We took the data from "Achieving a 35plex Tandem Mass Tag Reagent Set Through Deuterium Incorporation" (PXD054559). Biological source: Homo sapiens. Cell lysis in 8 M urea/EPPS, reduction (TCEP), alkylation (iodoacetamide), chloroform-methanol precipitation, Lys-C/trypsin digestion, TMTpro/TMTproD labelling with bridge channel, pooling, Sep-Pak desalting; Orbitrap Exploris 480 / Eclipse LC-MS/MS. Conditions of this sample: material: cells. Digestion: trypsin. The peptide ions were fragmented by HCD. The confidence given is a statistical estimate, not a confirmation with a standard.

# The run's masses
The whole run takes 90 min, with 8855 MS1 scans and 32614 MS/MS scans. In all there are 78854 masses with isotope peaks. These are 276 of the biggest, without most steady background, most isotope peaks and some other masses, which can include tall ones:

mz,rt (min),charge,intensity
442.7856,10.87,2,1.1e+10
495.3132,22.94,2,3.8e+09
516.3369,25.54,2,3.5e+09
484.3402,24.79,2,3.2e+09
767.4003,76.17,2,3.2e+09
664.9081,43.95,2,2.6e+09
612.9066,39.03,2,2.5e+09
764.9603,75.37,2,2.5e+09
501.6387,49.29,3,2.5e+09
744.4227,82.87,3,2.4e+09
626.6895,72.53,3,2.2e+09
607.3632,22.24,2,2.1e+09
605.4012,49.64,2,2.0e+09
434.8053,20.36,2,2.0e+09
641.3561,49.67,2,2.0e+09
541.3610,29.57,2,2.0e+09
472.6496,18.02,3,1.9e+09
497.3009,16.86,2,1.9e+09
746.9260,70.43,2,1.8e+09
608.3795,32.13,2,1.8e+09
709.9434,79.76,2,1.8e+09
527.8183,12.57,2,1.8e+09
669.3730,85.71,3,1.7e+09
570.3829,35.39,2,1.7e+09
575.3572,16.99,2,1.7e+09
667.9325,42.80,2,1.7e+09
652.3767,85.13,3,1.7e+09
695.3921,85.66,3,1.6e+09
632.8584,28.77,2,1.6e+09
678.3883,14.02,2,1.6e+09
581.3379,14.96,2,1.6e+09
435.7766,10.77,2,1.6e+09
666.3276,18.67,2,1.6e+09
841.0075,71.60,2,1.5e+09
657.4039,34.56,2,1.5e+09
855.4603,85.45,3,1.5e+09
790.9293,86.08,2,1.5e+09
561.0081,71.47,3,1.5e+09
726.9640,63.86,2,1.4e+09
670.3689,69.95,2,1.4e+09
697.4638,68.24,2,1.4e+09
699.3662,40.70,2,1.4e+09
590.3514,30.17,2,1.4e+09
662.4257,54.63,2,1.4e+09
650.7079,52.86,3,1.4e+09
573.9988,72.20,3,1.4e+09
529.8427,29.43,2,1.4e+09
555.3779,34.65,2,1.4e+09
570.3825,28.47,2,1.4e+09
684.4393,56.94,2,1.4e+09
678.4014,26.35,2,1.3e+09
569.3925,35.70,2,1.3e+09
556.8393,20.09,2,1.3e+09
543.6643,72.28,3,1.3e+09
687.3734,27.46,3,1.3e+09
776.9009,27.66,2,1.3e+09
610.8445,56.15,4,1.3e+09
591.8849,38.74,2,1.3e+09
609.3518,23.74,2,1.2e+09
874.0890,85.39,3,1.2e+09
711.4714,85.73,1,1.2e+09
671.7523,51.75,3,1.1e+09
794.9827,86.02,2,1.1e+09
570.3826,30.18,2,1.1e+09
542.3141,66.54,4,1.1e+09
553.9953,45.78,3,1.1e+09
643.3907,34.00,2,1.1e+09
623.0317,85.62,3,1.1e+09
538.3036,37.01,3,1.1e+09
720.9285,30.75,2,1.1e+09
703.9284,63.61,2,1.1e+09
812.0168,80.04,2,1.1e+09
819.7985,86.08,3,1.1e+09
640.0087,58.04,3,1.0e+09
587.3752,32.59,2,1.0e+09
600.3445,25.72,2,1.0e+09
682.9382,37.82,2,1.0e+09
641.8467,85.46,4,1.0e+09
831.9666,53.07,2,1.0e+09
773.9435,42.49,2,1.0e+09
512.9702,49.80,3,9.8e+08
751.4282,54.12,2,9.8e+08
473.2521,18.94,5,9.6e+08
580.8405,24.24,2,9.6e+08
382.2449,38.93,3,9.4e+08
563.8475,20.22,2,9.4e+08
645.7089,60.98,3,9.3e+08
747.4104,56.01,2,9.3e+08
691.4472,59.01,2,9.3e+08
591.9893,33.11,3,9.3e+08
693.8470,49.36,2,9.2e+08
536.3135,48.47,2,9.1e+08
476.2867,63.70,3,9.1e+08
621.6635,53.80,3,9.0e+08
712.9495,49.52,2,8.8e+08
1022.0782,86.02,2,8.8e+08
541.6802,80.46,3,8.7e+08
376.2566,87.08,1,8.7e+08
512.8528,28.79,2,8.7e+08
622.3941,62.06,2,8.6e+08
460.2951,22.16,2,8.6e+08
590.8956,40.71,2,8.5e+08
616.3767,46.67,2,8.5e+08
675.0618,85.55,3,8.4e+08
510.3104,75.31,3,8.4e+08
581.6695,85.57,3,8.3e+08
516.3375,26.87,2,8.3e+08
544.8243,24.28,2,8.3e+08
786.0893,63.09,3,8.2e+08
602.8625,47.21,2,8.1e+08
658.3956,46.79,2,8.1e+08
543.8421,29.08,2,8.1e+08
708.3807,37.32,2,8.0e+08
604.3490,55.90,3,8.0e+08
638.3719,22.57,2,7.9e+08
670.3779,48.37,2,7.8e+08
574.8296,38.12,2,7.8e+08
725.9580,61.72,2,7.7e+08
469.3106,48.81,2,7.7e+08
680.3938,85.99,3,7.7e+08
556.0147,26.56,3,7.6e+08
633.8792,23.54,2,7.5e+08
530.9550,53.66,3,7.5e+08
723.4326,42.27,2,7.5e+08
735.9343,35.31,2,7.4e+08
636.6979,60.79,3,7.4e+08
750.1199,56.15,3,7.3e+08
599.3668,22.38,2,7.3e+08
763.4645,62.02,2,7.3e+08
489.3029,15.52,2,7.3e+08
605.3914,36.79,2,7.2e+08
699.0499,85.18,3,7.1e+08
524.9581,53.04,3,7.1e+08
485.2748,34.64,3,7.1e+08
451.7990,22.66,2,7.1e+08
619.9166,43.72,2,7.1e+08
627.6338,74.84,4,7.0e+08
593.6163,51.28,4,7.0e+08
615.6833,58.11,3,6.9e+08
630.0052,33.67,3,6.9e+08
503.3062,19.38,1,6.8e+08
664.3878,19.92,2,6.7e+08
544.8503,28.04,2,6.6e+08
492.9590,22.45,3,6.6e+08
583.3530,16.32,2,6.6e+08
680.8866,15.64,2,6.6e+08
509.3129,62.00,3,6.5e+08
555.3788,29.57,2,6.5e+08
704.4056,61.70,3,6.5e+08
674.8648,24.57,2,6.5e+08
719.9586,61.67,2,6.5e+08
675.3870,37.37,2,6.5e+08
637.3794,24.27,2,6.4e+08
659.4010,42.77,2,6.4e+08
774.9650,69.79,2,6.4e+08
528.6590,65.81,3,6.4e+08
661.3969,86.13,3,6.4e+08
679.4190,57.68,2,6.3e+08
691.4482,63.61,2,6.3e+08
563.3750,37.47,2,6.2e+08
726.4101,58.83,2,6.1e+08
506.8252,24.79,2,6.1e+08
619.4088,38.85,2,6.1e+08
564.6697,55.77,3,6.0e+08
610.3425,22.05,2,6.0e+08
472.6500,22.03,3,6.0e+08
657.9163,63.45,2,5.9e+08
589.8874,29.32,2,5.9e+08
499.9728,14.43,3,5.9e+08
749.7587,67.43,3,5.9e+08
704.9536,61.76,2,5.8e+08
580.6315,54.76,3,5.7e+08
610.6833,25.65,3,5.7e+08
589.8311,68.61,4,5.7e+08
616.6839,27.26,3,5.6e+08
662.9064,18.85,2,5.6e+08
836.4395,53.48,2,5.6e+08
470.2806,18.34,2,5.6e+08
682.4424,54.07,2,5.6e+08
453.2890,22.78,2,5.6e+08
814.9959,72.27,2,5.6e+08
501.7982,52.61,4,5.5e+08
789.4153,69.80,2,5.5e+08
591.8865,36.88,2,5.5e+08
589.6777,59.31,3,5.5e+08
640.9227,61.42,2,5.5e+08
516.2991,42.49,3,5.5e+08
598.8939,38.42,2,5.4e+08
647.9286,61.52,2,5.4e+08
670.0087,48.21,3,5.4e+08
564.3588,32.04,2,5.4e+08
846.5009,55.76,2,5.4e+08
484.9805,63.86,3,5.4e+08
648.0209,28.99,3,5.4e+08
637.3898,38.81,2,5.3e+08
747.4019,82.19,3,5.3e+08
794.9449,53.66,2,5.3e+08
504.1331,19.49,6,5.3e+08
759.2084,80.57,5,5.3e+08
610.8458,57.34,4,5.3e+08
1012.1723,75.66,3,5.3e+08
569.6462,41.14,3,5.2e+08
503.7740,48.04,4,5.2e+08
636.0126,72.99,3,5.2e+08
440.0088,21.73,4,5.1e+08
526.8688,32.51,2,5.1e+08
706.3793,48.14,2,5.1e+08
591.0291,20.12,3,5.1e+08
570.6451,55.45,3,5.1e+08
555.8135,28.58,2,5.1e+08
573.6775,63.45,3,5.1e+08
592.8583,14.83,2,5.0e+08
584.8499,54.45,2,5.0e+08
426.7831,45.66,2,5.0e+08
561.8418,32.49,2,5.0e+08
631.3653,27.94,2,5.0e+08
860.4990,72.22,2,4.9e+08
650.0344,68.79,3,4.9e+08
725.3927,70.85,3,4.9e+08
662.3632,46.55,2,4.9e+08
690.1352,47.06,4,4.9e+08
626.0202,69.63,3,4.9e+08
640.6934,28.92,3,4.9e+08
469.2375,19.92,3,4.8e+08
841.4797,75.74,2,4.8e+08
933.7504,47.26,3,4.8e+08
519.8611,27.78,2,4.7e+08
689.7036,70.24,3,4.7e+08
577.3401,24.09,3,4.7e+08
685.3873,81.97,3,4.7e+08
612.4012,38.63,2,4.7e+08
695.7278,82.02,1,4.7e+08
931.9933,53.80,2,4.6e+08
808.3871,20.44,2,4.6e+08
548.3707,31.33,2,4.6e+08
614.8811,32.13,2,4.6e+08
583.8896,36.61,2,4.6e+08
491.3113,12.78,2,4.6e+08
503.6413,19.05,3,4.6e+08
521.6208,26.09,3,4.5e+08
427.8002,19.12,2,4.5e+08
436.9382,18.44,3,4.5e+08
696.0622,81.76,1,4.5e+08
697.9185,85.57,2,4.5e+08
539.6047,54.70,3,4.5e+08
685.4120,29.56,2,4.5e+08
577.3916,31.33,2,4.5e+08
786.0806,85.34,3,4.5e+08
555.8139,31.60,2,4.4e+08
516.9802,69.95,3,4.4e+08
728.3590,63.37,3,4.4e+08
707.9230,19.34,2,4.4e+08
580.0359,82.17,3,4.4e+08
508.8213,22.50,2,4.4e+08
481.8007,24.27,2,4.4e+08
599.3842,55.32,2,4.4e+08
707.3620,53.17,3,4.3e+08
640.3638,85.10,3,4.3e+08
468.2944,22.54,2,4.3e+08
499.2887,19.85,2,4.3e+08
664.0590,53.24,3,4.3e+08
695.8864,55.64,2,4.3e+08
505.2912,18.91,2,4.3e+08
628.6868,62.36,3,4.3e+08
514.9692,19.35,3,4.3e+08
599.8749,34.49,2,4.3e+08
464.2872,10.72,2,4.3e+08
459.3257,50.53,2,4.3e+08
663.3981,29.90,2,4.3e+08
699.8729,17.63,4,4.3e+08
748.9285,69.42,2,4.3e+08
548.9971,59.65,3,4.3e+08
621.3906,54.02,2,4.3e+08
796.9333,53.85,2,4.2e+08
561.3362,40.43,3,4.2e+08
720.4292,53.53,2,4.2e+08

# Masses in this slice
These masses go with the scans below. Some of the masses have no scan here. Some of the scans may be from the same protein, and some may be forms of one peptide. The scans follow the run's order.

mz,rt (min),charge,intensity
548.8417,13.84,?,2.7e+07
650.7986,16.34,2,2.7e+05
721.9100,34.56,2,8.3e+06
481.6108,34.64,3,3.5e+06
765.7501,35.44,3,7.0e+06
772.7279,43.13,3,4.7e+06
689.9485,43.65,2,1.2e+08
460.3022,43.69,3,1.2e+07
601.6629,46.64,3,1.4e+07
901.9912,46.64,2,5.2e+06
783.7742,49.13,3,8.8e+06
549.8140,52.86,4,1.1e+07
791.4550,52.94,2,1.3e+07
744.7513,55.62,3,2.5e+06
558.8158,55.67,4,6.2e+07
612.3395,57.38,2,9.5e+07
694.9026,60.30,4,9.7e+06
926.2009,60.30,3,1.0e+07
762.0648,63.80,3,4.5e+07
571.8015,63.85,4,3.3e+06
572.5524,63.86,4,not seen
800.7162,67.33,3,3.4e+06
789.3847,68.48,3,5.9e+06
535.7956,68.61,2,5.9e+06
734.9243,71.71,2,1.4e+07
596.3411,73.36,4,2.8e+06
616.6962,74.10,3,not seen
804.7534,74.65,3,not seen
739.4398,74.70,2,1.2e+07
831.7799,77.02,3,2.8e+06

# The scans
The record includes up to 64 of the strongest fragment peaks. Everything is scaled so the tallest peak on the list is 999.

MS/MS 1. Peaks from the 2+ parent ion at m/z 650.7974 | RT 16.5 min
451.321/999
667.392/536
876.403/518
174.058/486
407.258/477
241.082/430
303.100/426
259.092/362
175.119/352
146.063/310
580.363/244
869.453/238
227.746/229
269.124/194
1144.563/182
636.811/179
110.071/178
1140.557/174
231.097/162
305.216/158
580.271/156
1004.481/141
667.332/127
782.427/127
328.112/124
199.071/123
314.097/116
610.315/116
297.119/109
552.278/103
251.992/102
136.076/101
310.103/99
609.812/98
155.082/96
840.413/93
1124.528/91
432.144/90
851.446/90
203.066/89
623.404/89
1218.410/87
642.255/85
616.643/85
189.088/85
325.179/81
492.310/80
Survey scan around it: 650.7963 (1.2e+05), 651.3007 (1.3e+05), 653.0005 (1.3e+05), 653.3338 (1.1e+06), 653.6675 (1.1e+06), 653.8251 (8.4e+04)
Top hit: (ac)-MEESDSEK(tmtpro) - 0.99
Protein: Ras-related GTP-binding protein B (RRAGB, Q5VZM2)
Annotated peaks:
m/z 451.321: y1
m/z 580.363: y2
m/z 667.392: y3
m/z 782.427: y4
m/z 869.453: y5
m/z 174.058: b1
m/z 303.100: b2
m/z 432.144: b3
m/z 851.446: y5-H2O
m/z 146.063: a1
m/z 305.216: intact tag

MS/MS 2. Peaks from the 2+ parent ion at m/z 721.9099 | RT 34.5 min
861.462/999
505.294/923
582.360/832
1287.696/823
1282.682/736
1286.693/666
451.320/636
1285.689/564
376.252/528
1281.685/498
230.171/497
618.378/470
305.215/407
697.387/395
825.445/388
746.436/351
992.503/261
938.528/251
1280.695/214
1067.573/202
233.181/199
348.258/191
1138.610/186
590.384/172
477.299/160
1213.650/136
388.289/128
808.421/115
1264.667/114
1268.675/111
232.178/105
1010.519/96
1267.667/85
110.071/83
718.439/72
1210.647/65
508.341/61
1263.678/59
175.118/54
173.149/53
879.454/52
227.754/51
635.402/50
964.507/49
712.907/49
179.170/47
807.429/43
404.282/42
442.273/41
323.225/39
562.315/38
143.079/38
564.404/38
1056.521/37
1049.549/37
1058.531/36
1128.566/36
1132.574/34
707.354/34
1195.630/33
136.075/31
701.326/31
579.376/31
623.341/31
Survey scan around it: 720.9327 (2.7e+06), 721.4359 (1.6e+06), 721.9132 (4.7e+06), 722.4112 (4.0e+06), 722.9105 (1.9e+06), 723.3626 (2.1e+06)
Top hit: (tmtpro)-AEIQDMK(tmtpro) - 0.99
Protein: Guided entry of tail-anchored proteins factor 1 (GET1, O00258)
Annotated peaks:
m/z 451.320: y1
m/z 582.360: y2
m/z 697.387: y3
m/z 825.445: y4
m/z 938.528: y5
m/z 1067.573: y6
m/z 376.252: b1
m/z 505.294: b2
m/z 618.378: b3
m/z 746.436: b4
m/z 861.462: b5
m/z 992.503: b6
m/z 807.429: y4-H2O
m/z 808.421: y4-NH3
m/z 348.258: a1
m/z 477.299: a2
m/z 590.384: a3
m/z 718.439: a4
m/z 964.507: a6
m/z 712.907: precursor-H2O++
m/z 305.215: intact tag

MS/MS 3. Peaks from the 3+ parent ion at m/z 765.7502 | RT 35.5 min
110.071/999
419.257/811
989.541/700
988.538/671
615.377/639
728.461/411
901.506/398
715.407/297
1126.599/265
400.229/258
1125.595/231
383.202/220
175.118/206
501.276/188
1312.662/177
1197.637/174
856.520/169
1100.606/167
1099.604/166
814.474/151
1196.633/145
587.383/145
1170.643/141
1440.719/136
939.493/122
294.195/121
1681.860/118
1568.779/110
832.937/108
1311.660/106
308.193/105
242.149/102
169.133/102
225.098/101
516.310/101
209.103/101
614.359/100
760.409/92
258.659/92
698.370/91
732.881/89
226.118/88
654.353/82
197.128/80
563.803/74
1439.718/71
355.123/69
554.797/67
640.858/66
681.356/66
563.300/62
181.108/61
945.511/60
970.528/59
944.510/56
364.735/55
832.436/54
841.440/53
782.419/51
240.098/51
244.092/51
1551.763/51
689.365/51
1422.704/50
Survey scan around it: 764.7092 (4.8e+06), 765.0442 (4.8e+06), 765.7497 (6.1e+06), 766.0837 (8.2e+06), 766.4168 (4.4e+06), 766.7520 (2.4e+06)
Top hit: (tmtpro)-NPVLQQDAHSSVTITPQR - 0.99
Protein: CD276 antigen (CD276, Q5ZPR3)
Annotated peaks:
m/z 175.118: y1
m/z 400.229: y3
m/z 501.276: y4
m/z 614.359: y5
m/z 715.407: y6
m/z 814.474: y7
m/z 901.506: y8
m/z 988.538: y9
m/z 1125.595: y10
m/z 563.300: y10++
m/z 1196.633: y11
m/z 1311.660: y12
m/z 1439.718: y13
m/z 419.257: b1
m/z 516.310: b2
m/z 615.377: b3
m/z 728.461: b4
m/z 856.520: b5
m/z 1099.604: b7
m/z 1170.643: b8
m/z 654.353: b9++
m/z 841.440: b13++
m/z 383.202: y3-NH3
m/z 970.528: y9-H2O
m/z 1422.704: y13-NH3
m/z 832.436: b13-H2O++
m/z 587.383: a3
m/z 169.133: internal PV-CO
m/z 181.108: internal AH-CO
m/z 197.128: internal PV
m/z 209.103: internal AH
m/z 225.098: internal HS
m/z 226.118: internal PQ
m/z 242.149: internal LQ
m/z 244.092: internal QD
m/z 681.356: internal PVLQQD
m/z 110.071: immonium H
m/z 563.803: y10++ iso1
m/z 832.937: b13-H2O++ iso1
m/z 989.541: y9 iso1
m/z 1100.606: b7 iso1
m/z 1126.599: y10 iso1
m/z 1197.637: y11 iso1

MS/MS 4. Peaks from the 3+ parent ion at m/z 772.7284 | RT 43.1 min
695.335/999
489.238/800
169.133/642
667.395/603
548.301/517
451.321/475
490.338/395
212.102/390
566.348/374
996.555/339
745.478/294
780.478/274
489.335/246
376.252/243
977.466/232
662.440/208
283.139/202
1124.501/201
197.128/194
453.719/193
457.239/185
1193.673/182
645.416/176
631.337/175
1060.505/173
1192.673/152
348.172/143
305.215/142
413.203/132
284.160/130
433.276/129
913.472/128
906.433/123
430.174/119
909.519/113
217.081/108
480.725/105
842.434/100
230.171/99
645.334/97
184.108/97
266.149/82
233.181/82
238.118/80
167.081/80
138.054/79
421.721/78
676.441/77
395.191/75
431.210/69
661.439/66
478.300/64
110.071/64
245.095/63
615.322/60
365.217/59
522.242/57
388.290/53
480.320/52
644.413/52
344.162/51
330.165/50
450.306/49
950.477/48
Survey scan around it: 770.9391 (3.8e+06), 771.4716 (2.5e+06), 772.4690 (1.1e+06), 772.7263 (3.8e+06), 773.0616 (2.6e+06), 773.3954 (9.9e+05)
Top hit: (tmtpro)-QDM(ox)PNAM(ox)PVSELTDK(tmtpro) - 0.99
Protein: ADP-ribosylation factor 5 (ARF5, P84085)
Annotated peaks:
m/z 451.321: y1
m/z 566.348: y2
m/z 667.395: y3
m/z 780.478: y4
m/z 909.519: y5
m/z 996.555: y6
m/z 1192.673: y8
m/z 433.276: b1
m/z 548.301: b2
m/z 695.335: b3
m/z 906.433: b5
m/z 977.466: b6
m/z 1124.501: b7
m/z 631.337: b3-CH4SO
m/z 842.434: b5-CH4SO
m/z 913.472: b6-CH4SO
m/z 1060.505: b7-CH4SO
m/z 266.149: internal PVS-H2O
m/z 283.139: internal PNA
m/z 284.160: internal PVS
m/z 330.165: internal SEL
m/z 344.162: internal M(ox)PV
m/z 413.203: internal PVSE
m/z 430.174: internal M(ox)PNA
m/z 305.215: intact tag
m/z 1193.673: y8 iso1

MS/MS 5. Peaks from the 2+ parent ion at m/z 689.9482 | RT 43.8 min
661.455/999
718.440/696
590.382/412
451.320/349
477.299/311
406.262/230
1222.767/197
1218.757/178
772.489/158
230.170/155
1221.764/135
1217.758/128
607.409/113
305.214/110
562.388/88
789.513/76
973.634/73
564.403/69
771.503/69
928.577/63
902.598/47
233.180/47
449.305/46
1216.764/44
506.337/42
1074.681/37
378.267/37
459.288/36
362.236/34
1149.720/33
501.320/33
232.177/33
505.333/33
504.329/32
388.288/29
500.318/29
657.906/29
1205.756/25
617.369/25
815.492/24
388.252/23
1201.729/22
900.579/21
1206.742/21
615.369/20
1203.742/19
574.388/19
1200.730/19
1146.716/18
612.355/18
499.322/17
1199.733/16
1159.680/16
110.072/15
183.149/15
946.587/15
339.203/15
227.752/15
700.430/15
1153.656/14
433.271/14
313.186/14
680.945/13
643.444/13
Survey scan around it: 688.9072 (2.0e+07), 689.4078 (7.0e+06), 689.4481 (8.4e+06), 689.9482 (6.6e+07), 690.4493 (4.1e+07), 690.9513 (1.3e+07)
Top hit: (tmtpro)-TALQPLK(tmtpro) - 0.99
Protein: CD276 antigen (CD276, Q5ZPR3)
Annotated peaks:
m/z 451.320: y1
m/z 564.403: y2
m/z 661.455: y3
m/z 789.513: y4
m/z 902.598: y5
m/z 973.634: y6
m/z 406.262: b1
m/z 477.299: b2
m/z 590.382: b3
m/z 718.440: b4
m/z 815.492: b5
m/z 928.577: b6
m/z 643.444: y3-H2O
m/z 771.503: y4-H2O
m/z 772.489: y4-NH3
m/z 459.288: b2-H2O
m/z 700.430: b4-H2O
m/z 378.267: a1
m/z 449.305: a2
m/z 562.388: a3
m/z 900.579: a6
m/z 680.945: precursor-H2O++
m/z 313.186: internal ALQ
m/z 339.203: internal LQP
m/z 305.214: intact tag

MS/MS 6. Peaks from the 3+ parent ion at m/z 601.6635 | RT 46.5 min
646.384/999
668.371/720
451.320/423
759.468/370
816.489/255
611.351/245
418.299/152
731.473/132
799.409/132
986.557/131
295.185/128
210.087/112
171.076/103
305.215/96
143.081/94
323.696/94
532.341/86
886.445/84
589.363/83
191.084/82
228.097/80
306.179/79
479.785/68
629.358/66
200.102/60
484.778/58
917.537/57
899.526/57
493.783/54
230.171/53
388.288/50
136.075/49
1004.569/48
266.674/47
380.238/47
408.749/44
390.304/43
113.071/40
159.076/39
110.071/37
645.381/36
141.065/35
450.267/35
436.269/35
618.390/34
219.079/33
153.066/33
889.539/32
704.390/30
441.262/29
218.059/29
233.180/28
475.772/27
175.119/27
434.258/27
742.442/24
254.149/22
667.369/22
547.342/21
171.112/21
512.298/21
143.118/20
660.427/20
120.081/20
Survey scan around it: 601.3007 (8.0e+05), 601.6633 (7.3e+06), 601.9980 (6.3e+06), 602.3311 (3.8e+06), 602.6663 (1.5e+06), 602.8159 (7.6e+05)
Top hit: (tmtpro)-LNGGLGTSMGC(cam)K(tmtpro) - 0.99
Protein: UTP--glucose-1-phosphate uridylyltransferase (UGP2, Q16851)
Annotated peaks:
m/z 451.320: y1
m/z 611.351: y2
m/z 306.179: y2++
m/z 668.371: y3
m/z 799.409: y4
m/z 886.445: y5
m/z 418.299: b1
m/z 532.341: b2
m/z 589.363: b3
m/z 646.384: b4
m/z 759.468: b5
m/z 816.489: b6
m/z 917.537: b7
m/z 1004.569: b8
m/z 629.358: b4-NH3
m/z 742.442: b5-NH3
m/z 899.526: b7-H2O
m/z 986.557: b8-H2O
m/z 390.304: a1
m/z 618.390: a4
m/z 731.473: a5
m/z 889.539: a7
m/z 141.065: internal GT-H2O
m/z 143.118: internal GL-CO
m/z 159.076: internal GT
m/z 171.112: internal GL
m/z 191.084: internal SM-CO
m/z 218.059: internal GC(cam)
m/z 219.079: internal SM
m/z 305.215: intact tag

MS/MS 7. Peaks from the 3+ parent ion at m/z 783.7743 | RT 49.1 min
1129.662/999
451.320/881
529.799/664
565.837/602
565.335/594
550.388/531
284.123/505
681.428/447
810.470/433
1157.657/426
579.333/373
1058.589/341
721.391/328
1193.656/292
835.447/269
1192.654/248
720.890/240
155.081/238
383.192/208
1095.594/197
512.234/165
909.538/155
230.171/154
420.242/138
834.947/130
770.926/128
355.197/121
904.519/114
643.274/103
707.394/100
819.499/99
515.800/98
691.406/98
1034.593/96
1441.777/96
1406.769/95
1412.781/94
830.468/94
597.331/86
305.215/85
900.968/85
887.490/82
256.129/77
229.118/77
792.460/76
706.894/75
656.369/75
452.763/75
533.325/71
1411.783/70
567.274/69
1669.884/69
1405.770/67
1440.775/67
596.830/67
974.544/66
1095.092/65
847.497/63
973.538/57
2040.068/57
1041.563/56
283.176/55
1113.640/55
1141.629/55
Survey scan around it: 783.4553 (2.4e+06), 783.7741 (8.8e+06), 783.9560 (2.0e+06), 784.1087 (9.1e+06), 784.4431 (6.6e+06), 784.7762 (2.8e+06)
Top hit: (tmtpro)-RTEGVGPGVPGEVEMVK(tmtpro) - 0.99
Protein: Mitogen-activated protein kinase 3 (MAPK3, P27361)
Annotated peaks:
m/z 451.320: y1
m/z 550.388: y2
m/z 681.428: y3
m/z 810.470: y4
m/z 909.538: y5
m/z 1095.594: y7
m/z 1192.654: y8
m/z 596.830: y8++
m/z 691.406: b3
m/z 847.497: b5
m/z 904.519: b6
m/z 452.763: b6++
m/z 1058.589: b8
m/z 529.799: b8++
m/z 1157.657: b9
m/z 579.333: b9++
m/z 656.369: b11++
m/z 1440.775: b12
m/z 720.890: b12++
m/z 834.947: b14++
m/z 792.460: y4-H2O
m/z 830.468: b5-NH3
m/z 887.490: b6-NH3
m/z 1041.563: b8-NH3
m/z 819.499: a5
m/z 1129.662: a9
m/z 1412.781: a12
m/z 155.081: internal GP
m/z 229.118: internal EV
m/z 284.123: internal PGE
m/z 383.192: internal VPGE
m/z 512.234: internal PGEVE
m/z 643.274: internal PGEVEM
m/z 305.215: intact tag
m/z 597.331: y8++ iso1
m/z 721.391: b12++ iso1
m/z 1193.656: y8 iso1
m/z 1441.777: b12 iso1

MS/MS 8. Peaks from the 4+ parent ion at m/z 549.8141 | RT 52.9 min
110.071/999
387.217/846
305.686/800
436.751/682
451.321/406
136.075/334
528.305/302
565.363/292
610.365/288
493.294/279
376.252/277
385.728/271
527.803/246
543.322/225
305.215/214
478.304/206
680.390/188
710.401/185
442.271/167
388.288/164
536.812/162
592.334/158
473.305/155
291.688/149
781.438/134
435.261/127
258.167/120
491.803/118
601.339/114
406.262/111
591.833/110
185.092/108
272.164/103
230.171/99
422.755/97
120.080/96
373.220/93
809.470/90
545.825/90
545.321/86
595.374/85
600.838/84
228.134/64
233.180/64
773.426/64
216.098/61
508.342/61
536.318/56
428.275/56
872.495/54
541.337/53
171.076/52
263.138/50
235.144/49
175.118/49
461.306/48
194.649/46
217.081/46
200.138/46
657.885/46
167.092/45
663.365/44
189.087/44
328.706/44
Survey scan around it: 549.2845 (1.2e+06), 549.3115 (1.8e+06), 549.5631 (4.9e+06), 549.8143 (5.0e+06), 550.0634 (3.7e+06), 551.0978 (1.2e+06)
Top hit: (tmtpro)-APHYVLSQLTTDNK(tmtpro) picked at isotope +1 - 0.99
Protein: Nuclear factor of activated T-cells 5 (NFAT5, O94916)
Annotated peaks:
m/z 451.321: y1
m/z 565.363: y2
m/z 680.390: y3
m/z 781.438: y4
m/z 376.252: b1
m/z 473.305: b2
m/z 610.365: b3
m/z 305.686: b3++
m/z 773.426: b4
m/z 387.217: b4++
m/z 872.495: b5
m/z 436.751: b5++
m/z 493.294: b6++
m/z 536.812: b7++
m/z 600.838: b8++
m/z 663.365: y3-NH3
m/z 527.803: b7-H2O++
m/z 591.833: b8-H2O++
m/z 189.087: internal TD-CO
m/z 216.098: internal SQ
m/z 217.081: internal TD
m/z 235.144: internal YV-CO
m/z 263.138: internal YV
m/z 110.071: immonium H
m/z 136.075: immonium Y
m/z 305.215: intact tag
m/z 528.305: b7-H2O++ iso1
m/z 592.334: b8-H2O++ iso1
m/z 601.339: b8++ iso1

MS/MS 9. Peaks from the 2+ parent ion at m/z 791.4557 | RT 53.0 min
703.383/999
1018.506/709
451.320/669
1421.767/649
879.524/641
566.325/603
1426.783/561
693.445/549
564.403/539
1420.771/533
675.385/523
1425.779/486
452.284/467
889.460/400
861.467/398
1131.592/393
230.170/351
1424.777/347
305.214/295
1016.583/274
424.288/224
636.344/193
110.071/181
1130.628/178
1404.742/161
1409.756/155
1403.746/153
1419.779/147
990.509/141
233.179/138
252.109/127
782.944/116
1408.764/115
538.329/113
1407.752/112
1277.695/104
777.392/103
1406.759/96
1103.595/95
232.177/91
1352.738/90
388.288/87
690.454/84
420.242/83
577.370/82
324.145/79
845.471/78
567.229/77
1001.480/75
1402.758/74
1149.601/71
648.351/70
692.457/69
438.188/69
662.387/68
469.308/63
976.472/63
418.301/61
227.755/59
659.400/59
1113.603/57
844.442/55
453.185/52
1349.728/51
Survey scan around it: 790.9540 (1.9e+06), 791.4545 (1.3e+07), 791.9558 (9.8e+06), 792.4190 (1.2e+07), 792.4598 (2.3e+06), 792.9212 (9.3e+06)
Top hit: (tmtpro)-FNHWELK(tmtpro) - 0.99
Protein: Bifunctional glutamate/proline--tRNA ligase (EPRS1, P07814)
Annotated peaks:
m/z 451.320: y1
m/z 564.403: y2
m/z 693.445: y3
m/z 879.524: y4
m/z 1016.583: y5
m/z 1130.628: y6
m/z 452.284: b1
m/z 566.325: b2
m/z 703.383: b3
m/z 889.460: b4
m/z 1018.506: b5
m/z 1131.592: b6
m/z 1113.603: y6-NH3
m/z 1001.480: b5-NH3
m/z 424.288: a1
m/z 538.329: a2
m/z 675.385: a3
m/z 861.467: a4
m/z 990.509: a5
m/z 1103.595: a6
m/z 782.944: precursor-NH3++
m/z 252.109: internal NH
m/z 324.145: internal HW
m/z 438.188: internal NHW
m/z 453.185: internal HWE
m/z 567.229: internal NHWE
m/z 110.071: immonium H
m/z 305.214: intact tag

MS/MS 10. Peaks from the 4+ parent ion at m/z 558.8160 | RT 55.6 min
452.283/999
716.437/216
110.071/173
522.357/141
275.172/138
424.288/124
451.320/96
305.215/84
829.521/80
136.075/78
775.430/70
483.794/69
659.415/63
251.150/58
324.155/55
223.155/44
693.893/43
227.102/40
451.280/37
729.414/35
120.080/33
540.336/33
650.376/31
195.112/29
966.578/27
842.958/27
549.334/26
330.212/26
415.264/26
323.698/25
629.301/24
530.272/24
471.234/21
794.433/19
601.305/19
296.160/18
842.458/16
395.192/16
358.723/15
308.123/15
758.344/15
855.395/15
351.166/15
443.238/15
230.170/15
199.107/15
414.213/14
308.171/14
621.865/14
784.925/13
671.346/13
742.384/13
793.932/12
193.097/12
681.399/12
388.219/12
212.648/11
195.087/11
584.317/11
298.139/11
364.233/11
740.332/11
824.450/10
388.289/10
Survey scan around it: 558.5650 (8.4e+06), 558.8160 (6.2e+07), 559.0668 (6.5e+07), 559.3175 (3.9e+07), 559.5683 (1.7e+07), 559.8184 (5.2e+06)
Top hit: (tmtpro)-FPPEASGYLHIGHAK(tmtpro) - 0.99
Protein: Bifunctional glutamate/proline--tRNA ligase (EPRS1, P07814)
Annotated peaks:
m/z 451.320: y1
m/z 522.357: y2
m/z 659.415: y3
m/z 330.212: y3++
m/z 716.437: y4
m/z 358.723: y4++
m/z 829.521: y5
m/z 415.264: y5++
m/z 966.578: y6
m/z 483.794: y6++
m/z 540.336: y7++
m/z 621.865: y8++
m/z 650.376: y9++
m/z 693.893: y10++
m/z 729.414: y11++
m/z 793.932: y12++
m/z 842.458: y13++
m/z 452.283: b1
m/z 549.334: b2
m/z 775.430: b4
m/z 784.925: y12-H2O++
m/z 424.288: a1
m/z 195.087: internal GH
m/z 195.112: internal PP
m/z 199.107: internal PE-CO
m/z 223.155: internal LH-CO
m/z 227.102: internal PE
m/z 251.150: internal LH
m/z 298.139: internal PEA
m/z 308.123: internal SGY
m/z 308.171: internal HIG
m/z 324.155: internal PPE
m/z 364.233: internal LHI
m/z 395.192: internal PPEA
m/z 414.213: internal YLH
m/z 471.234: internal GYLH
m/z 110.071: immonium H
m/z 120.080: immonium F
m/z 136.075: immonium Y
m/z 305.215: intact tag
m/z 794.433: y12++ iso1
m/z 842.958: y13++ iso1

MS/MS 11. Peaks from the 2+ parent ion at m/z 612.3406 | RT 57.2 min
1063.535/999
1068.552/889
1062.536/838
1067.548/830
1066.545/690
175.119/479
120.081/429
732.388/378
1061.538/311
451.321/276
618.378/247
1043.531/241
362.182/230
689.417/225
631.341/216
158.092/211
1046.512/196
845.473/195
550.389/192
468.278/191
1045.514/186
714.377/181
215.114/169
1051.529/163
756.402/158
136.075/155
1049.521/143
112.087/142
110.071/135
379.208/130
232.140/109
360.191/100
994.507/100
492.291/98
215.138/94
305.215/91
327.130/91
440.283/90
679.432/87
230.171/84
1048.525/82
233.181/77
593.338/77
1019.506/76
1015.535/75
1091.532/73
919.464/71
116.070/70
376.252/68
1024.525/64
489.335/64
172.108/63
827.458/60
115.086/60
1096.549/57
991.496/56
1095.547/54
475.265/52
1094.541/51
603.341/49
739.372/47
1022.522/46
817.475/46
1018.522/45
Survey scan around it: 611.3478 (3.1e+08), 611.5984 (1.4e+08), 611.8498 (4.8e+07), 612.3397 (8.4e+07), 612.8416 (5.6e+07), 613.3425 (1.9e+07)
Top hit: (tmtpro)-YYTLFGR - 0.99
Protein: Bifunctional glutamate/proline--tRNA ligase (EPRS1, P07814)
Annotated peaks:
m/z 175.119: y1
m/z 232.140: y2
m/z 379.208: y3
m/z 492.291: y4
m/z 593.338: y5
m/z 756.402: y6
m/z 468.278: b1
m/z 631.341: b2
m/z 732.388: b3
m/z 845.473: b4
m/z 158.092: y1-NH3
m/z 215.114: y2-NH3
m/z 362.182: y3-NH3
m/z 475.265: y4-NH3
m/z 739.372: y6-NH3
m/z 714.377: b3-H2O
m/z 827.458: b4-H2O
m/z 440.283: a1
m/z 817.475: a4
m/z 112.087: immonium R-NH3
m/z 120.081: immonium F
m/z 136.075: immonium Y
m/z 305.215: intact tag

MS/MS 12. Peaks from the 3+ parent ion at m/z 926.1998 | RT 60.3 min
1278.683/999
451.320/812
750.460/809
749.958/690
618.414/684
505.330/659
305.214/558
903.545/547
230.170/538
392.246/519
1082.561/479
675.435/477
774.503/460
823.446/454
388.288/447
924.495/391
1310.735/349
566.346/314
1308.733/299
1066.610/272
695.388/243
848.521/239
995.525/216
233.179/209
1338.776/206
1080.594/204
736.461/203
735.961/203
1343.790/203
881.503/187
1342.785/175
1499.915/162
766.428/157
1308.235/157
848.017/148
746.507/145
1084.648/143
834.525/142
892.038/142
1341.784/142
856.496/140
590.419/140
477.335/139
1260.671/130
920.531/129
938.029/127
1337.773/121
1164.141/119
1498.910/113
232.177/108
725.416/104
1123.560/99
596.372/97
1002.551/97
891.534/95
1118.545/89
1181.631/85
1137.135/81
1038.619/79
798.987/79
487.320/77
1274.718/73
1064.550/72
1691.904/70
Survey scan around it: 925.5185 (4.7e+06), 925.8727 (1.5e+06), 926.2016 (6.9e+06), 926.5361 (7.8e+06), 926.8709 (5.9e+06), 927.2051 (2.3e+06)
Top hit: (tmtpro)-SLIGVEYK(tmtpro)PVSATGAEDK(tmtpro) - 0.99
Protein: Bifunctional glutamate/proline--tRNA ligase (EPRS1, P07814)
Annotated peaks:
m/z 451.320: y1
m/z 566.346: y2
m/z 695.388: y3
m/z 766.428: y4
m/z 823.446: y5
m/z 924.495: y6
m/z 995.525: y7
m/z 1082.561: y8
m/z 1181.631: y9
m/z 1278.683: y10
m/z 392.246: b1
m/z 505.330: b2
m/z 618.414: b3
m/z 675.435: b4
m/z 774.503: b5
m/z 903.545: b6
m/z 1066.610: b7
m/z 1498.910: b8
m/z 749.958: b8++
m/z 848.017: b10++
m/z 891.534: b11++
m/z 1064.550: y8-H2O
m/z 1260.671: y10-H2O
m/z 487.320: b2-H2O
m/z 477.335: a2
m/z 590.419: a3
m/z 746.507: a5
m/z 1038.619: a7
m/z 920.531: precursor-NH3+++
m/z 596.372: internal YK(tmtpro)
m/z 725.416: internal EYK(tmtpro)
m/z 305.214: intact tag
m/z 750.460: b8++ iso1
m/z 848.521: b10++ iso1
m/z 892.038: b11++ iso1
m/z 1499.915: b8 iso1

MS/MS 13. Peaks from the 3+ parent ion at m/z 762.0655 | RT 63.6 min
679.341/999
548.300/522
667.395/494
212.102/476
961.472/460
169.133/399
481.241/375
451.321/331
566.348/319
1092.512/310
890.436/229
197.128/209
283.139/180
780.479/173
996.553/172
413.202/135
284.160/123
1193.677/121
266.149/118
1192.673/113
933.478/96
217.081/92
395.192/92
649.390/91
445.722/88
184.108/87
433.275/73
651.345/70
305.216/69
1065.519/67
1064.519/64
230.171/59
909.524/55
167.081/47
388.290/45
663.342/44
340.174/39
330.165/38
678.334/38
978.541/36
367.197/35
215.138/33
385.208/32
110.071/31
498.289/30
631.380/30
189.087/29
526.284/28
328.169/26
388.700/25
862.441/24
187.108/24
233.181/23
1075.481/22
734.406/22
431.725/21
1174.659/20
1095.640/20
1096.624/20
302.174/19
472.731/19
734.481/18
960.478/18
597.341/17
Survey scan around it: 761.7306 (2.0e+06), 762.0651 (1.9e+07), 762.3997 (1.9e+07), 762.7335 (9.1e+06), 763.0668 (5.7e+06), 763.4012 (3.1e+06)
Against scan 4, this peptide measures about 31.99 Da lighter. Shared peaks include scan 4's b2, y1, y2, y3, y4, y5, y6 and y8. Shifted by that mass: scan 4's b7 to 1092.512.
Top hit: (tmtpro)-QDMPNAMPVSELTDK(tmtpro) - 0.99
Protein: ADP-ribosylation factor 5 (ARF5, P84085)
Annotated peaks:
m/z 451.321: y1
m/z 566.348: y2
m/z 667.395: y3
m/z 780.479: y4
m/z 909.524: y5
m/z 996.553: y6
m/z 1192.673: y8
m/z 433.275: b1
m/z 548.300: b2
m/z 679.341: b3
m/z 890.436: b5
m/z 961.472: b6
m/z 1092.512: b7
m/z 649.390: y3-H2O
m/z 978.541: y6-H2O
m/z 1174.659: y8-H2O
m/z 1075.481: b7-NH3
m/z 651.345: a3
m/z 862.441: a5
m/z 933.478: a6
m/z 1064.519: a7
m/z 169.133: internal PV-CO
m/z 184.108: internal PN-CO
m/z 187.108: internal VS
m/z 189.087: internal SE-CO
m/z 197.128: internal PV
m/z 212.102: internal PN
m/z 215.138: internal LT
m/z 217.081: internal SE
m/z 266.149: internal PVS-H2O
m/z 283.139: internal PNA
m/z 284.160: internal PVS
m/z 328.169: internal MPV
m/z 330.165: internal SEL
m/z 413.202: internal PVSE
m/z 526.284: internal PVSEL
m/z 305.216: intact tag
m/z 1065.519: a7 iso1
m/z 1193.677: y8 iso1

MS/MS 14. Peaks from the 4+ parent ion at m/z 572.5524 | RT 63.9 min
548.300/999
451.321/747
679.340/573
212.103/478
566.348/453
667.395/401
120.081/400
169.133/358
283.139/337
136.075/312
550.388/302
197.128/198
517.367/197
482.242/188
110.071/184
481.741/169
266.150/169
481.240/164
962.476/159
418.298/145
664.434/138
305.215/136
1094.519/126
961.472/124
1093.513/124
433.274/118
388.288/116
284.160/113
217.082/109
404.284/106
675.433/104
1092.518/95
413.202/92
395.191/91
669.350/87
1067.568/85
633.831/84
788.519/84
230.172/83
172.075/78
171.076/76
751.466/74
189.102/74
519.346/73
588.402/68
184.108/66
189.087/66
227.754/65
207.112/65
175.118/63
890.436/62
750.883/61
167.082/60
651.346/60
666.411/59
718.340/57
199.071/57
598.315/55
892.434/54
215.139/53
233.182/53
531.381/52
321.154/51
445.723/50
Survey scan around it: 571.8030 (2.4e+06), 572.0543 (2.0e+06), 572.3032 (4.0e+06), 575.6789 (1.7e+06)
Top hit: (tmtpro)-QDMPNAMPVSELTDK(tmtpro) picked at isotope +3 - 0.99
Protein: ADP-ribosylation factor 5 (ARF5, P84085)
Annotated peaks:
m/z 451.321: y1
m/z 566.348: y2
m/z 667.395: y3
m/z 433.274: b1
m/z 548.300: b2
m/z 679.340: b3
m/z 890.436: b5
m/z 961.472: b6
m/z 1092.518: b7
m/z 651.346: a3
m/z 266.150: internal PVS-H2O
m/z 283.139: internal PNA
m/z 284.160: internal PVS
m/z 413.202: internal PVSE
m/z 305.215: intact tag
m/z 962.476: b6 iso1
m/z 1093.513: b7 iso1
m/z 1094.519: b7 iso2

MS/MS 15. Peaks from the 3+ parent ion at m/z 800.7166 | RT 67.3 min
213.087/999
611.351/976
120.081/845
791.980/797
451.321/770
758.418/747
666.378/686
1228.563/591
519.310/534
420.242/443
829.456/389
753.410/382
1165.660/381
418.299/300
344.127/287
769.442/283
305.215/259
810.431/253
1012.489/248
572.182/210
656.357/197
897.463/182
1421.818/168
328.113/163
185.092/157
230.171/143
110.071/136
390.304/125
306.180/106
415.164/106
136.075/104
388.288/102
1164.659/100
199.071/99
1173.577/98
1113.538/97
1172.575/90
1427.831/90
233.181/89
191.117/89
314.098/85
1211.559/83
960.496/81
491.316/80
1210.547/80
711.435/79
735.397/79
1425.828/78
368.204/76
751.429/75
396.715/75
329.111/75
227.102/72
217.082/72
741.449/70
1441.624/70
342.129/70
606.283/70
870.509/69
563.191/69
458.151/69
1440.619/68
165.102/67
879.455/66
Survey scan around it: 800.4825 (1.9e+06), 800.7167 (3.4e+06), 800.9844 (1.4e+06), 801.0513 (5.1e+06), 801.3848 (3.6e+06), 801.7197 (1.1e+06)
Top hit: (tmtpro)-DVFSGSDTDPDMAFC(cam)K(tmtpro) - 0.99
Protein: Multifunctional procollagen lysine hydroxylase and glycosyltransferase LH3 (PLOD3, O60568)
Annotated peaks:
m/z 451.321: y1
m/z 611.351: y2
m/z 306.180: y2++
m/z 758.418: y3
m/z 829.456: y4
m/z 960.496: y5
m/z 1172.575: y7
m/z 420.242: b1
m/z 519.310: b2
m/z 666.378: b3
m/z 753.410: b4
m/z 810.431: b5
m/z 897.463: b6
m/z 1012.489: b7
m/z 1113.538: b8
m/z 1228.563: b9
m/z 735.397: b4-H2O
m/z 879.455: b6-H2O
m/z 1210.547: b9-H2O
m/z 491.316: a2
m/z 185.092: internal DP-CO
m/z 199.071: internal DT-H2O
m/z 213.087: internal DP
m/z 217.082: internal DT
m/z 328.113: internal DPD
m/z 344.127: internal PDM
m/z 415.164: internal PDMA
m/z 120.081: immonium F
m/z 305.215: intact tag
m/z 1173.577: y7 iso1
m/z 1211.559: b9-H2O iso1

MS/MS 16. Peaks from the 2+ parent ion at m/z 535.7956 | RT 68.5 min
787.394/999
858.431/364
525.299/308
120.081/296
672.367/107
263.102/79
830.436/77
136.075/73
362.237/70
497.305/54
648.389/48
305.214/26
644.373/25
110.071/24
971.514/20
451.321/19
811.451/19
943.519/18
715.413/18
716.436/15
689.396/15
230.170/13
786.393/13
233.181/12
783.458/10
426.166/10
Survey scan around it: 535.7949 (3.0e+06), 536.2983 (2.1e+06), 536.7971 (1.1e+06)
Top hit: no confident match

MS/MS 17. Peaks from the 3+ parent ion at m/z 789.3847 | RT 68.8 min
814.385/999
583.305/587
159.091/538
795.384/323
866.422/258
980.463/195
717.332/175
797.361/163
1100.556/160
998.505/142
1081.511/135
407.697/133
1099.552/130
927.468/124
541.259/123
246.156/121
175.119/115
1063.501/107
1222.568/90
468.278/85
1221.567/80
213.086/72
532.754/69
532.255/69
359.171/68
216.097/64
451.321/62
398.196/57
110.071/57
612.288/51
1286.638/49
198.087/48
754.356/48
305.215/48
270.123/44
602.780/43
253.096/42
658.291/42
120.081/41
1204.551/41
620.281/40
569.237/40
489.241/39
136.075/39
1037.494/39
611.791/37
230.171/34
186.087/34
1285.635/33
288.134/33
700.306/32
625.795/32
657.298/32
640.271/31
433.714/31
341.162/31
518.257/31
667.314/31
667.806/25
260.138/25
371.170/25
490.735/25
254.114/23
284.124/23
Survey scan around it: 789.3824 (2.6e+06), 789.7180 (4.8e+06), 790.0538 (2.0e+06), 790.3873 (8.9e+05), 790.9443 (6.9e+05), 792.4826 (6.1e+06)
Top hit: (tmtpro)-YDPDANTWTALPPMNEAR - 0.99
Protein: Gigaxonin (GAN, Q9H2C0)
Annotated peaks:
m/z 175.119: y1
m/z 246.156: y2
m/z 489.241: y4
m/z 620.281: y5
m/z 717.332: y6
m/z 359.171: y6++
m/z 814.385: y7
m/z 407.697: y7++
m/z 927.468: y8
m/z 998.505: y9
m/z 1099.552: y10
m/z 1285.635: y11
m/z 468.278: b1
m/z 583.305: b2
m/z 795.384: b4
m/z 866.422: b5
m/z 980.463: b6
m/z 1081.511: b7
m/z 700.306: y6-NH3
m/z 797.361: y7-NH3
m/z 1063.501: b7-H2O
m/z 186.087: internal AN
m/z 198.087: internal NT-H2O
m/z 213.086: internal DP
m/z 216.097: internal NT
m/z 260.138: internal TW-CO
m/z 270.123: internal TW-H2O
m/z 284.124: internal PDA
m/z 288.134: internal TW
m/z 569.237: internal PPMNE
m/z 640.271: internal PPMNEA
m/z 136.075: immonium Y
m/z 159.091: immonium W
m/z 305.215: intact tag
m/z 1100.556: y10 iso1
m/z 1286.638: y11 iso1

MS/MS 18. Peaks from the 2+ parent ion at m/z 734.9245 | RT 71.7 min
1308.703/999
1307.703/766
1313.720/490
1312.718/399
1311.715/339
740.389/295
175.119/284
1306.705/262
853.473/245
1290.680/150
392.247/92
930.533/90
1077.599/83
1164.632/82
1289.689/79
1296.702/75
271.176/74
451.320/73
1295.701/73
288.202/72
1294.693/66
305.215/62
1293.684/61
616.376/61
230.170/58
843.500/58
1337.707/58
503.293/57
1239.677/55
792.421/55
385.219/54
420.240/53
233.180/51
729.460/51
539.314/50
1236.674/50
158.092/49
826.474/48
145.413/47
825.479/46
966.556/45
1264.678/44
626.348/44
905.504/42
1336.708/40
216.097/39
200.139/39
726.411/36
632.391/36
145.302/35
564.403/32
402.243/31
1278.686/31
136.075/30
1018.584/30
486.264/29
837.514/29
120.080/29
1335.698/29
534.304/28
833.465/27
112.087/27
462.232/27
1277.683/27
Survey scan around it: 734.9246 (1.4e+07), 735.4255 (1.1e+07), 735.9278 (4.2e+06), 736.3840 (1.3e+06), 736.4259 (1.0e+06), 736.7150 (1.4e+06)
Top hit: (tmtpro)-SFSNLITNLR - 0.99
Protein: ATP-binding cassette sub-family C member 4 (ABCC4, O15439)
Annotated peaks:
m/z 175.119: y1
m/z 288.202: y2
m/z 402.243: y3
m/z 503.293: y4
m/z 616.376: y5
m/z 729.460: y6
m/z 843.500: y7
m/z 930.533: y8
m/z 1077.599: y9
m/z 392.247: b1
m/z 539.314: b2
m/z 626.348: b3
m/z 740.389: b4
m/z 853.473: b5
m/z 966.556: b6
m/z 158.092: y1-NH3
m/z 271.176: y2-NH3
m/z 385.219: y3-NH3
m/z 486.264: y4-NH3
m/z 826.474: y7-NH3
m/z 825.479: a5
m/z 726.411: precursor-NH3++
m/z 462.232: internal FSNL
m/z 112.087: immonium R-NH3
m/z 120.080: immonium F
m/z 305.215: intact tag

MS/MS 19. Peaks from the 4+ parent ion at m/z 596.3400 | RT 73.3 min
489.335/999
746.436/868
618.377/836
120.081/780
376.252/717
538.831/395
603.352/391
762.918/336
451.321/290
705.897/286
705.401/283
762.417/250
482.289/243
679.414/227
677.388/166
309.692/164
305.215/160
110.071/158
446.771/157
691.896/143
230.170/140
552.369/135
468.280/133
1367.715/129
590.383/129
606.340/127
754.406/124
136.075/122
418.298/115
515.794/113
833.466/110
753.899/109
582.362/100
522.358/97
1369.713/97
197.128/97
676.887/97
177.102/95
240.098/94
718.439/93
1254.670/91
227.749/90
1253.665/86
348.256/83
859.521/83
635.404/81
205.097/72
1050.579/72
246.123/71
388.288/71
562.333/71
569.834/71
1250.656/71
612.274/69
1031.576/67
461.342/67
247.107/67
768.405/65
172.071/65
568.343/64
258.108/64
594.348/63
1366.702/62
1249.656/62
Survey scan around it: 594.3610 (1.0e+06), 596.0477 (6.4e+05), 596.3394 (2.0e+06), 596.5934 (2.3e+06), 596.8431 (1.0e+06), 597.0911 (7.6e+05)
Top hit: (tmtpro)-ALEQLNGFELAGRPMK(tmtpro) - 0.99
Protein: RNA-binding protein 39 (RBM39, Q14498)
Annotated peaks:
m/z 451.321: y1
m/z 582.362: y2
m/z 679.414: y3
m/z 446.771: y5++
m/z 482.289: y6++
m/z 538.831: y7++
m/z 603.352: y8++
m/z 676.887: y9++
m/z 705.401: y10++
m/z 762.417: y11++
m/z 376.252: b1
m/z 489.335: b2
m/z 618.377: b3
m/z 746.436: b4
m/z 859.521: b5
m/z 594.348: y8-H2O++
m/z 753.899: y11-NH3++
m/z 348.256: a1
m/z 461.342: a2
m/z 590.383: a3
m/z 718.439: a4
m/z 172.071: internal NG
m/z 177.102: internal GF-CO
m/z 205.097: internal GF
m/z 240.098: internal EQ-H2O
m/z 258.108: internal EQ
m/z 120.081: immonium F
m/z 305.215: intact tag
m/z 705.897: y10++ iso1
m/z 754.406: y11-NH3++ iso1
m/z 762.918: y11++ iso1

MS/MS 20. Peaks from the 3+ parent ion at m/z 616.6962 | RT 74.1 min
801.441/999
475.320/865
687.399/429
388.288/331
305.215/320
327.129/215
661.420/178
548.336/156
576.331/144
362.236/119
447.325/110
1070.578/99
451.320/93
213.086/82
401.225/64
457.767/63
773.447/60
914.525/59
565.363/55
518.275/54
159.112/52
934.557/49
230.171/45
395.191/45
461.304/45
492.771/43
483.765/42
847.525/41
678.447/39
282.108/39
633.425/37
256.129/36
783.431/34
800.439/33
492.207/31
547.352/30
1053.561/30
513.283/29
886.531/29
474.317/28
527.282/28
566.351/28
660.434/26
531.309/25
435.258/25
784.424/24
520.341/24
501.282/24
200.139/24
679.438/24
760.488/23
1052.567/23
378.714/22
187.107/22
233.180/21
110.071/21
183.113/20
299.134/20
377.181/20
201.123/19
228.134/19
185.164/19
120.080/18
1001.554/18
Top hit: unidentified

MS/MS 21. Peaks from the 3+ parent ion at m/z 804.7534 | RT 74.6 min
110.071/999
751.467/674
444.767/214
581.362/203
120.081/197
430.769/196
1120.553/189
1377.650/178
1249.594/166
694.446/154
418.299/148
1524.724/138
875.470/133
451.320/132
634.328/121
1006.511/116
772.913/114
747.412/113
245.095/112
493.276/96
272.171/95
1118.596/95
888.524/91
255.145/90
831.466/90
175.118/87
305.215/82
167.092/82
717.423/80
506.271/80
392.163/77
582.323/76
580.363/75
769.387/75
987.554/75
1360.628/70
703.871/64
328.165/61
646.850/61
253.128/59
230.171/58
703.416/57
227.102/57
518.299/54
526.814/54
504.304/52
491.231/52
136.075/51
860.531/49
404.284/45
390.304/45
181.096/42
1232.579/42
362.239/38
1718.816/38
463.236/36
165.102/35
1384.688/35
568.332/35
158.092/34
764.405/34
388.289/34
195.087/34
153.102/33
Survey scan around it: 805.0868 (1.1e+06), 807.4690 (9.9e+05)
Top hit: (tmtpro)-LYLGHFQENMQIQSFPR - 0.99
Protein: Spatacsin (SPG11, Q96JI7)
Annotated peaks:
m/z 175.118: y1
m/z 272.171: y2
m/z 506.271: y4
m/z 634.328: y5
m/z 747.412: y6
m/z 875.470: y7
m/z 1006.511: y8
m/z 1120.553: y9
m/z 1249.594: y10
m/z 1377.650: y11
m/z 1524.724: y12
m/z 1718.816: y14
m/z 418.299: b1
m/z 581.362: b2
m/z 694.446: b3
m/z 751.467: b4
m/z 888.524: b5
m/z 444.767: b5++
m/z 518.299: b6++
m/z 582.323: b7++
m/z 646.850: b8++
m/z 703.871: b9++
m/z 769.387: b10++
m/z 158.092: y1-NH3
m/z 255.145: y2-NH3
m/z 1232.579: y10-NH3
m/z 1360.628: y11-NH3
m/z 390.304: a1
m/z 860.531: a5
m/z 167.092: internal GH-CO
m/z 195.087: internal GH
m/z 110.071: immonium H
m/z 120.081: immonium F
m/z 136.075: immonium Y
m/z 305.215: intact tag

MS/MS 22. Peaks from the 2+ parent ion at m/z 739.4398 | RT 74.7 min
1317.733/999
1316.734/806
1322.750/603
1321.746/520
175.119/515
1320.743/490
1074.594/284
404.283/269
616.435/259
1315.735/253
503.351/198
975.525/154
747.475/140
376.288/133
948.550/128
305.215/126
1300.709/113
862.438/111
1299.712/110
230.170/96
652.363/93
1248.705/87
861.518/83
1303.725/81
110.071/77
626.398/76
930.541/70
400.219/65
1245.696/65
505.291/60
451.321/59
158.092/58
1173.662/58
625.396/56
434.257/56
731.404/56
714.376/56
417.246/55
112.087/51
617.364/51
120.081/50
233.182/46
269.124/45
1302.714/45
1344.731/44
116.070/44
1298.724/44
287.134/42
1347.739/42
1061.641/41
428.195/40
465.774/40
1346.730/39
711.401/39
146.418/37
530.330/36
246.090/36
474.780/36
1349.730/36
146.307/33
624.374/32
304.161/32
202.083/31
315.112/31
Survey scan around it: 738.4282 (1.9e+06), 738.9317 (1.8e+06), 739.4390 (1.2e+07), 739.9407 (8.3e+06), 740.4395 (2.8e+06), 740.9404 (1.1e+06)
Top hit: (tmtpro)-VVIMNSILER - 0.99
Protein: Mediator of RNA polymerase II transcription subunit 24 (MED24, O75448)
Annotated peaks:
m/z 175.119: y1
m/z 304.161: y2
m/z 417.246: y3
m/z 530.330: y4
m/z 617.364: y5
m/z 731.404: y6
m/z 862.438: y7
m/z 975.525: y8
m/z 1074.594: y9
m/z 404.283: b1
m/z 503.351: b2
m/z 616.435: b3
m/z 747.475: b4
m/z 861.518: b5
m/z 948.550: b6
m/z 1061.641: b7
m/z 158.092: y1-NH3
m/z 287.134: y2-NH3
m/z 400.219: y3-NH3
m/z 714.376: y6-NH3
m/z 930.541: b6-H2O
m/z 376.288: a1
m/z 112.087: immonium R-NH3
m/z 305.215: intact tag

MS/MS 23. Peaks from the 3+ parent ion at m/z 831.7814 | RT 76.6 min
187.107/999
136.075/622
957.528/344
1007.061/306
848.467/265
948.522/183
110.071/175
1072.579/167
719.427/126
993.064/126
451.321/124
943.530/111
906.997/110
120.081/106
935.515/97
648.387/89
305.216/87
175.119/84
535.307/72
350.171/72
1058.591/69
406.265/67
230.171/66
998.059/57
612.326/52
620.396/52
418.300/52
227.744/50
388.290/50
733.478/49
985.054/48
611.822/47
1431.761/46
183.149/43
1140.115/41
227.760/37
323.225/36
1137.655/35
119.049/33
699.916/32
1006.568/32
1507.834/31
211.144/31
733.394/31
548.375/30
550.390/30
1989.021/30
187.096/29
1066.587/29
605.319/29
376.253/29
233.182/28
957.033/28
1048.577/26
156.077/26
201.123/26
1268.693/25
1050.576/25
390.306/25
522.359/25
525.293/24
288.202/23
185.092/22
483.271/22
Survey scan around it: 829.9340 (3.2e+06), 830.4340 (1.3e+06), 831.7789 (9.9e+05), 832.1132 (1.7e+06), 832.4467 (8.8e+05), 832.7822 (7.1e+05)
Top hit: (tmtpro)-TELAEPIAIRPTSETVMYPA - 0.99
Protein: Bifunctional glutamate/proline--tRNA ligase (EPRS1, P07814)
Annotated peaks:
m/z 187.107: y2
m/z 350.171: y3
m/z 406.265: b1
m/z 535.307: b2
m/z 648.387: b3
m/z 719.427: b4
m/z 848.467: b5
m/z 699.916: b10++
m/z 906.997: b14++
m/z 957.528: b15++
m/z 1007.061: b16++
m/z 1072.579: b17++
m/z 948.522: b15-H2O++
m/z 998.059: b16-H2O++
m/z 620.396: a3
m/z 183.149: internal PI-CO
m/z 201.123: internal TV
m/z 211.144: internal PI
m/z 136.075: immonium Y
m/z 305.216: intact tag

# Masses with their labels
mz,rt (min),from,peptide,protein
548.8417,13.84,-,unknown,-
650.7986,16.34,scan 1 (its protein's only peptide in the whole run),(ac)-MEESDSEK(tmtpro),RRAGB (rests on one peptide)
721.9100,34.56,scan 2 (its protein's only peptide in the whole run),(tmtpro)-AEIQDMK(tmtpro),GET1 (rests on one peptide)
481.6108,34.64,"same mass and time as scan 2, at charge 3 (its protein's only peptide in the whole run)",(tmtpro)-AEIQDMK(tmtpro),GET1 (rests on one peptide)
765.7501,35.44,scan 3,(tmtpro)-NPVLQQDAHSSVTITPQR,CD276
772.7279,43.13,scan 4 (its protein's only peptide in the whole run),(tmtpro)-QDM(ox)PNAM(ox)PVSELTDK(tmtpro),ARF5 (rests on one peptide)
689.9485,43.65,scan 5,(tmtpro)-TALQPLK(tmtpro),CD276
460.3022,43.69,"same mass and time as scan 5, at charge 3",(tmtpro)-TALQPLK(tmtpro),CD276
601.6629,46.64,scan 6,(tmtpro)-LNGGLGTSMGC(cam)K(tmtpro),UGP2
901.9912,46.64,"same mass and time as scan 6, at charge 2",(tmtpro)-LNGGLGTSMGC(cam)K(tmtpro),UGP2
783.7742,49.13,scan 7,(tmtpro)-RTEGVGPGVPGEVEMVK(tmtpro),MAPK3
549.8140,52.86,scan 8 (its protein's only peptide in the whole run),(tmtpro)-APHYVLSQLTTDNK(tmtpro) picked at isotope +1,NFAT5 (rests on one peptide)
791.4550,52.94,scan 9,(tmtpro)-FNHWELK(tmtpro),EPRS1
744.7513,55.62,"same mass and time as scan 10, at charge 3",(tmtpro)-FPPEASGYLHIGHAK(tmtpro),EPRS1
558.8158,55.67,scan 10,(tmtpro)-FPPEASGYLHIGHAK(tmtpro),EPRS1
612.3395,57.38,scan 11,(tmtpro)-YYTLFGR,EPRS1
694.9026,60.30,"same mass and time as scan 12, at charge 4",(tmtpro)-SLIGVEYK(tmtpro)PVSATGAEDK(tmtpro),EPRS1
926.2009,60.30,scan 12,(tmtpro)-SLIGVEYK(tmtpro)PVSATGAEDK(tmtpro),EPRS1
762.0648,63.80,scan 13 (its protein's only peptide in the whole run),(tmtpro)-QDMPNAMPVSELTDK(tmtpro),ARF5 (rests on one peptide)
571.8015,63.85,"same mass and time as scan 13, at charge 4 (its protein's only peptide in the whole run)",(tmtpro)-QDMPNAMPVSELTDK(tmtpro),ARF5 (rests on one peptide)
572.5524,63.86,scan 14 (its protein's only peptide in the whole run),(tmtpro)-QDMPNAMPVSELTDK(tmtpro) picked at isotope +3,ARF5 (rests on one peptide)
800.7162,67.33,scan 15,(tmtpro)-DVFSGSDTDPDMAFC(cam)K(tmtpro),PLOD3
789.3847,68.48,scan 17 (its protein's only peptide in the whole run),(tmtpro)-YDPDANTWTALPPMNEAR,GAN (rests on one peptide)
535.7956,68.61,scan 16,unknown,-
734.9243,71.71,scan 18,(tmtpro)-SFSNLITNLR,ABCC4
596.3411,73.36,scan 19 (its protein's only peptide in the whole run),(tmtpro)-ALEQLNGFELAGRPMK(tmtpro),RBM39 (rests on one peptide)
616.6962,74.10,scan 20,unknown,-
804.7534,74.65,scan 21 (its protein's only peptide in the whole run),(tmtpro)-LYLGHFQENMQIQSFPR,SPG11 (rests on one peptide)
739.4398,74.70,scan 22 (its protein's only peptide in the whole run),(tmtpro)-VVIMNSILER,MED24 (rests on one peptide)
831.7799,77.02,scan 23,(tmtpro)-TELAEPIAIRPTSETVMYPA,EPRS1

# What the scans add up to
- Scans 3 and 5: 2 peptides of CD276 antigen (CD276, Q5ZPR3). These scans cover residues 224-241 and 515-521 of its 534 residues.
- Scans 9, 10, 11, 12 and 23: 5 peptides of Bifunctional glutamate/proline--tRNA ligase (EPRS1, P07814). These scans cover residues 202-216, 944-961, 1110-1129, 1355-1361 and 1504-1510 of its 1512 residues.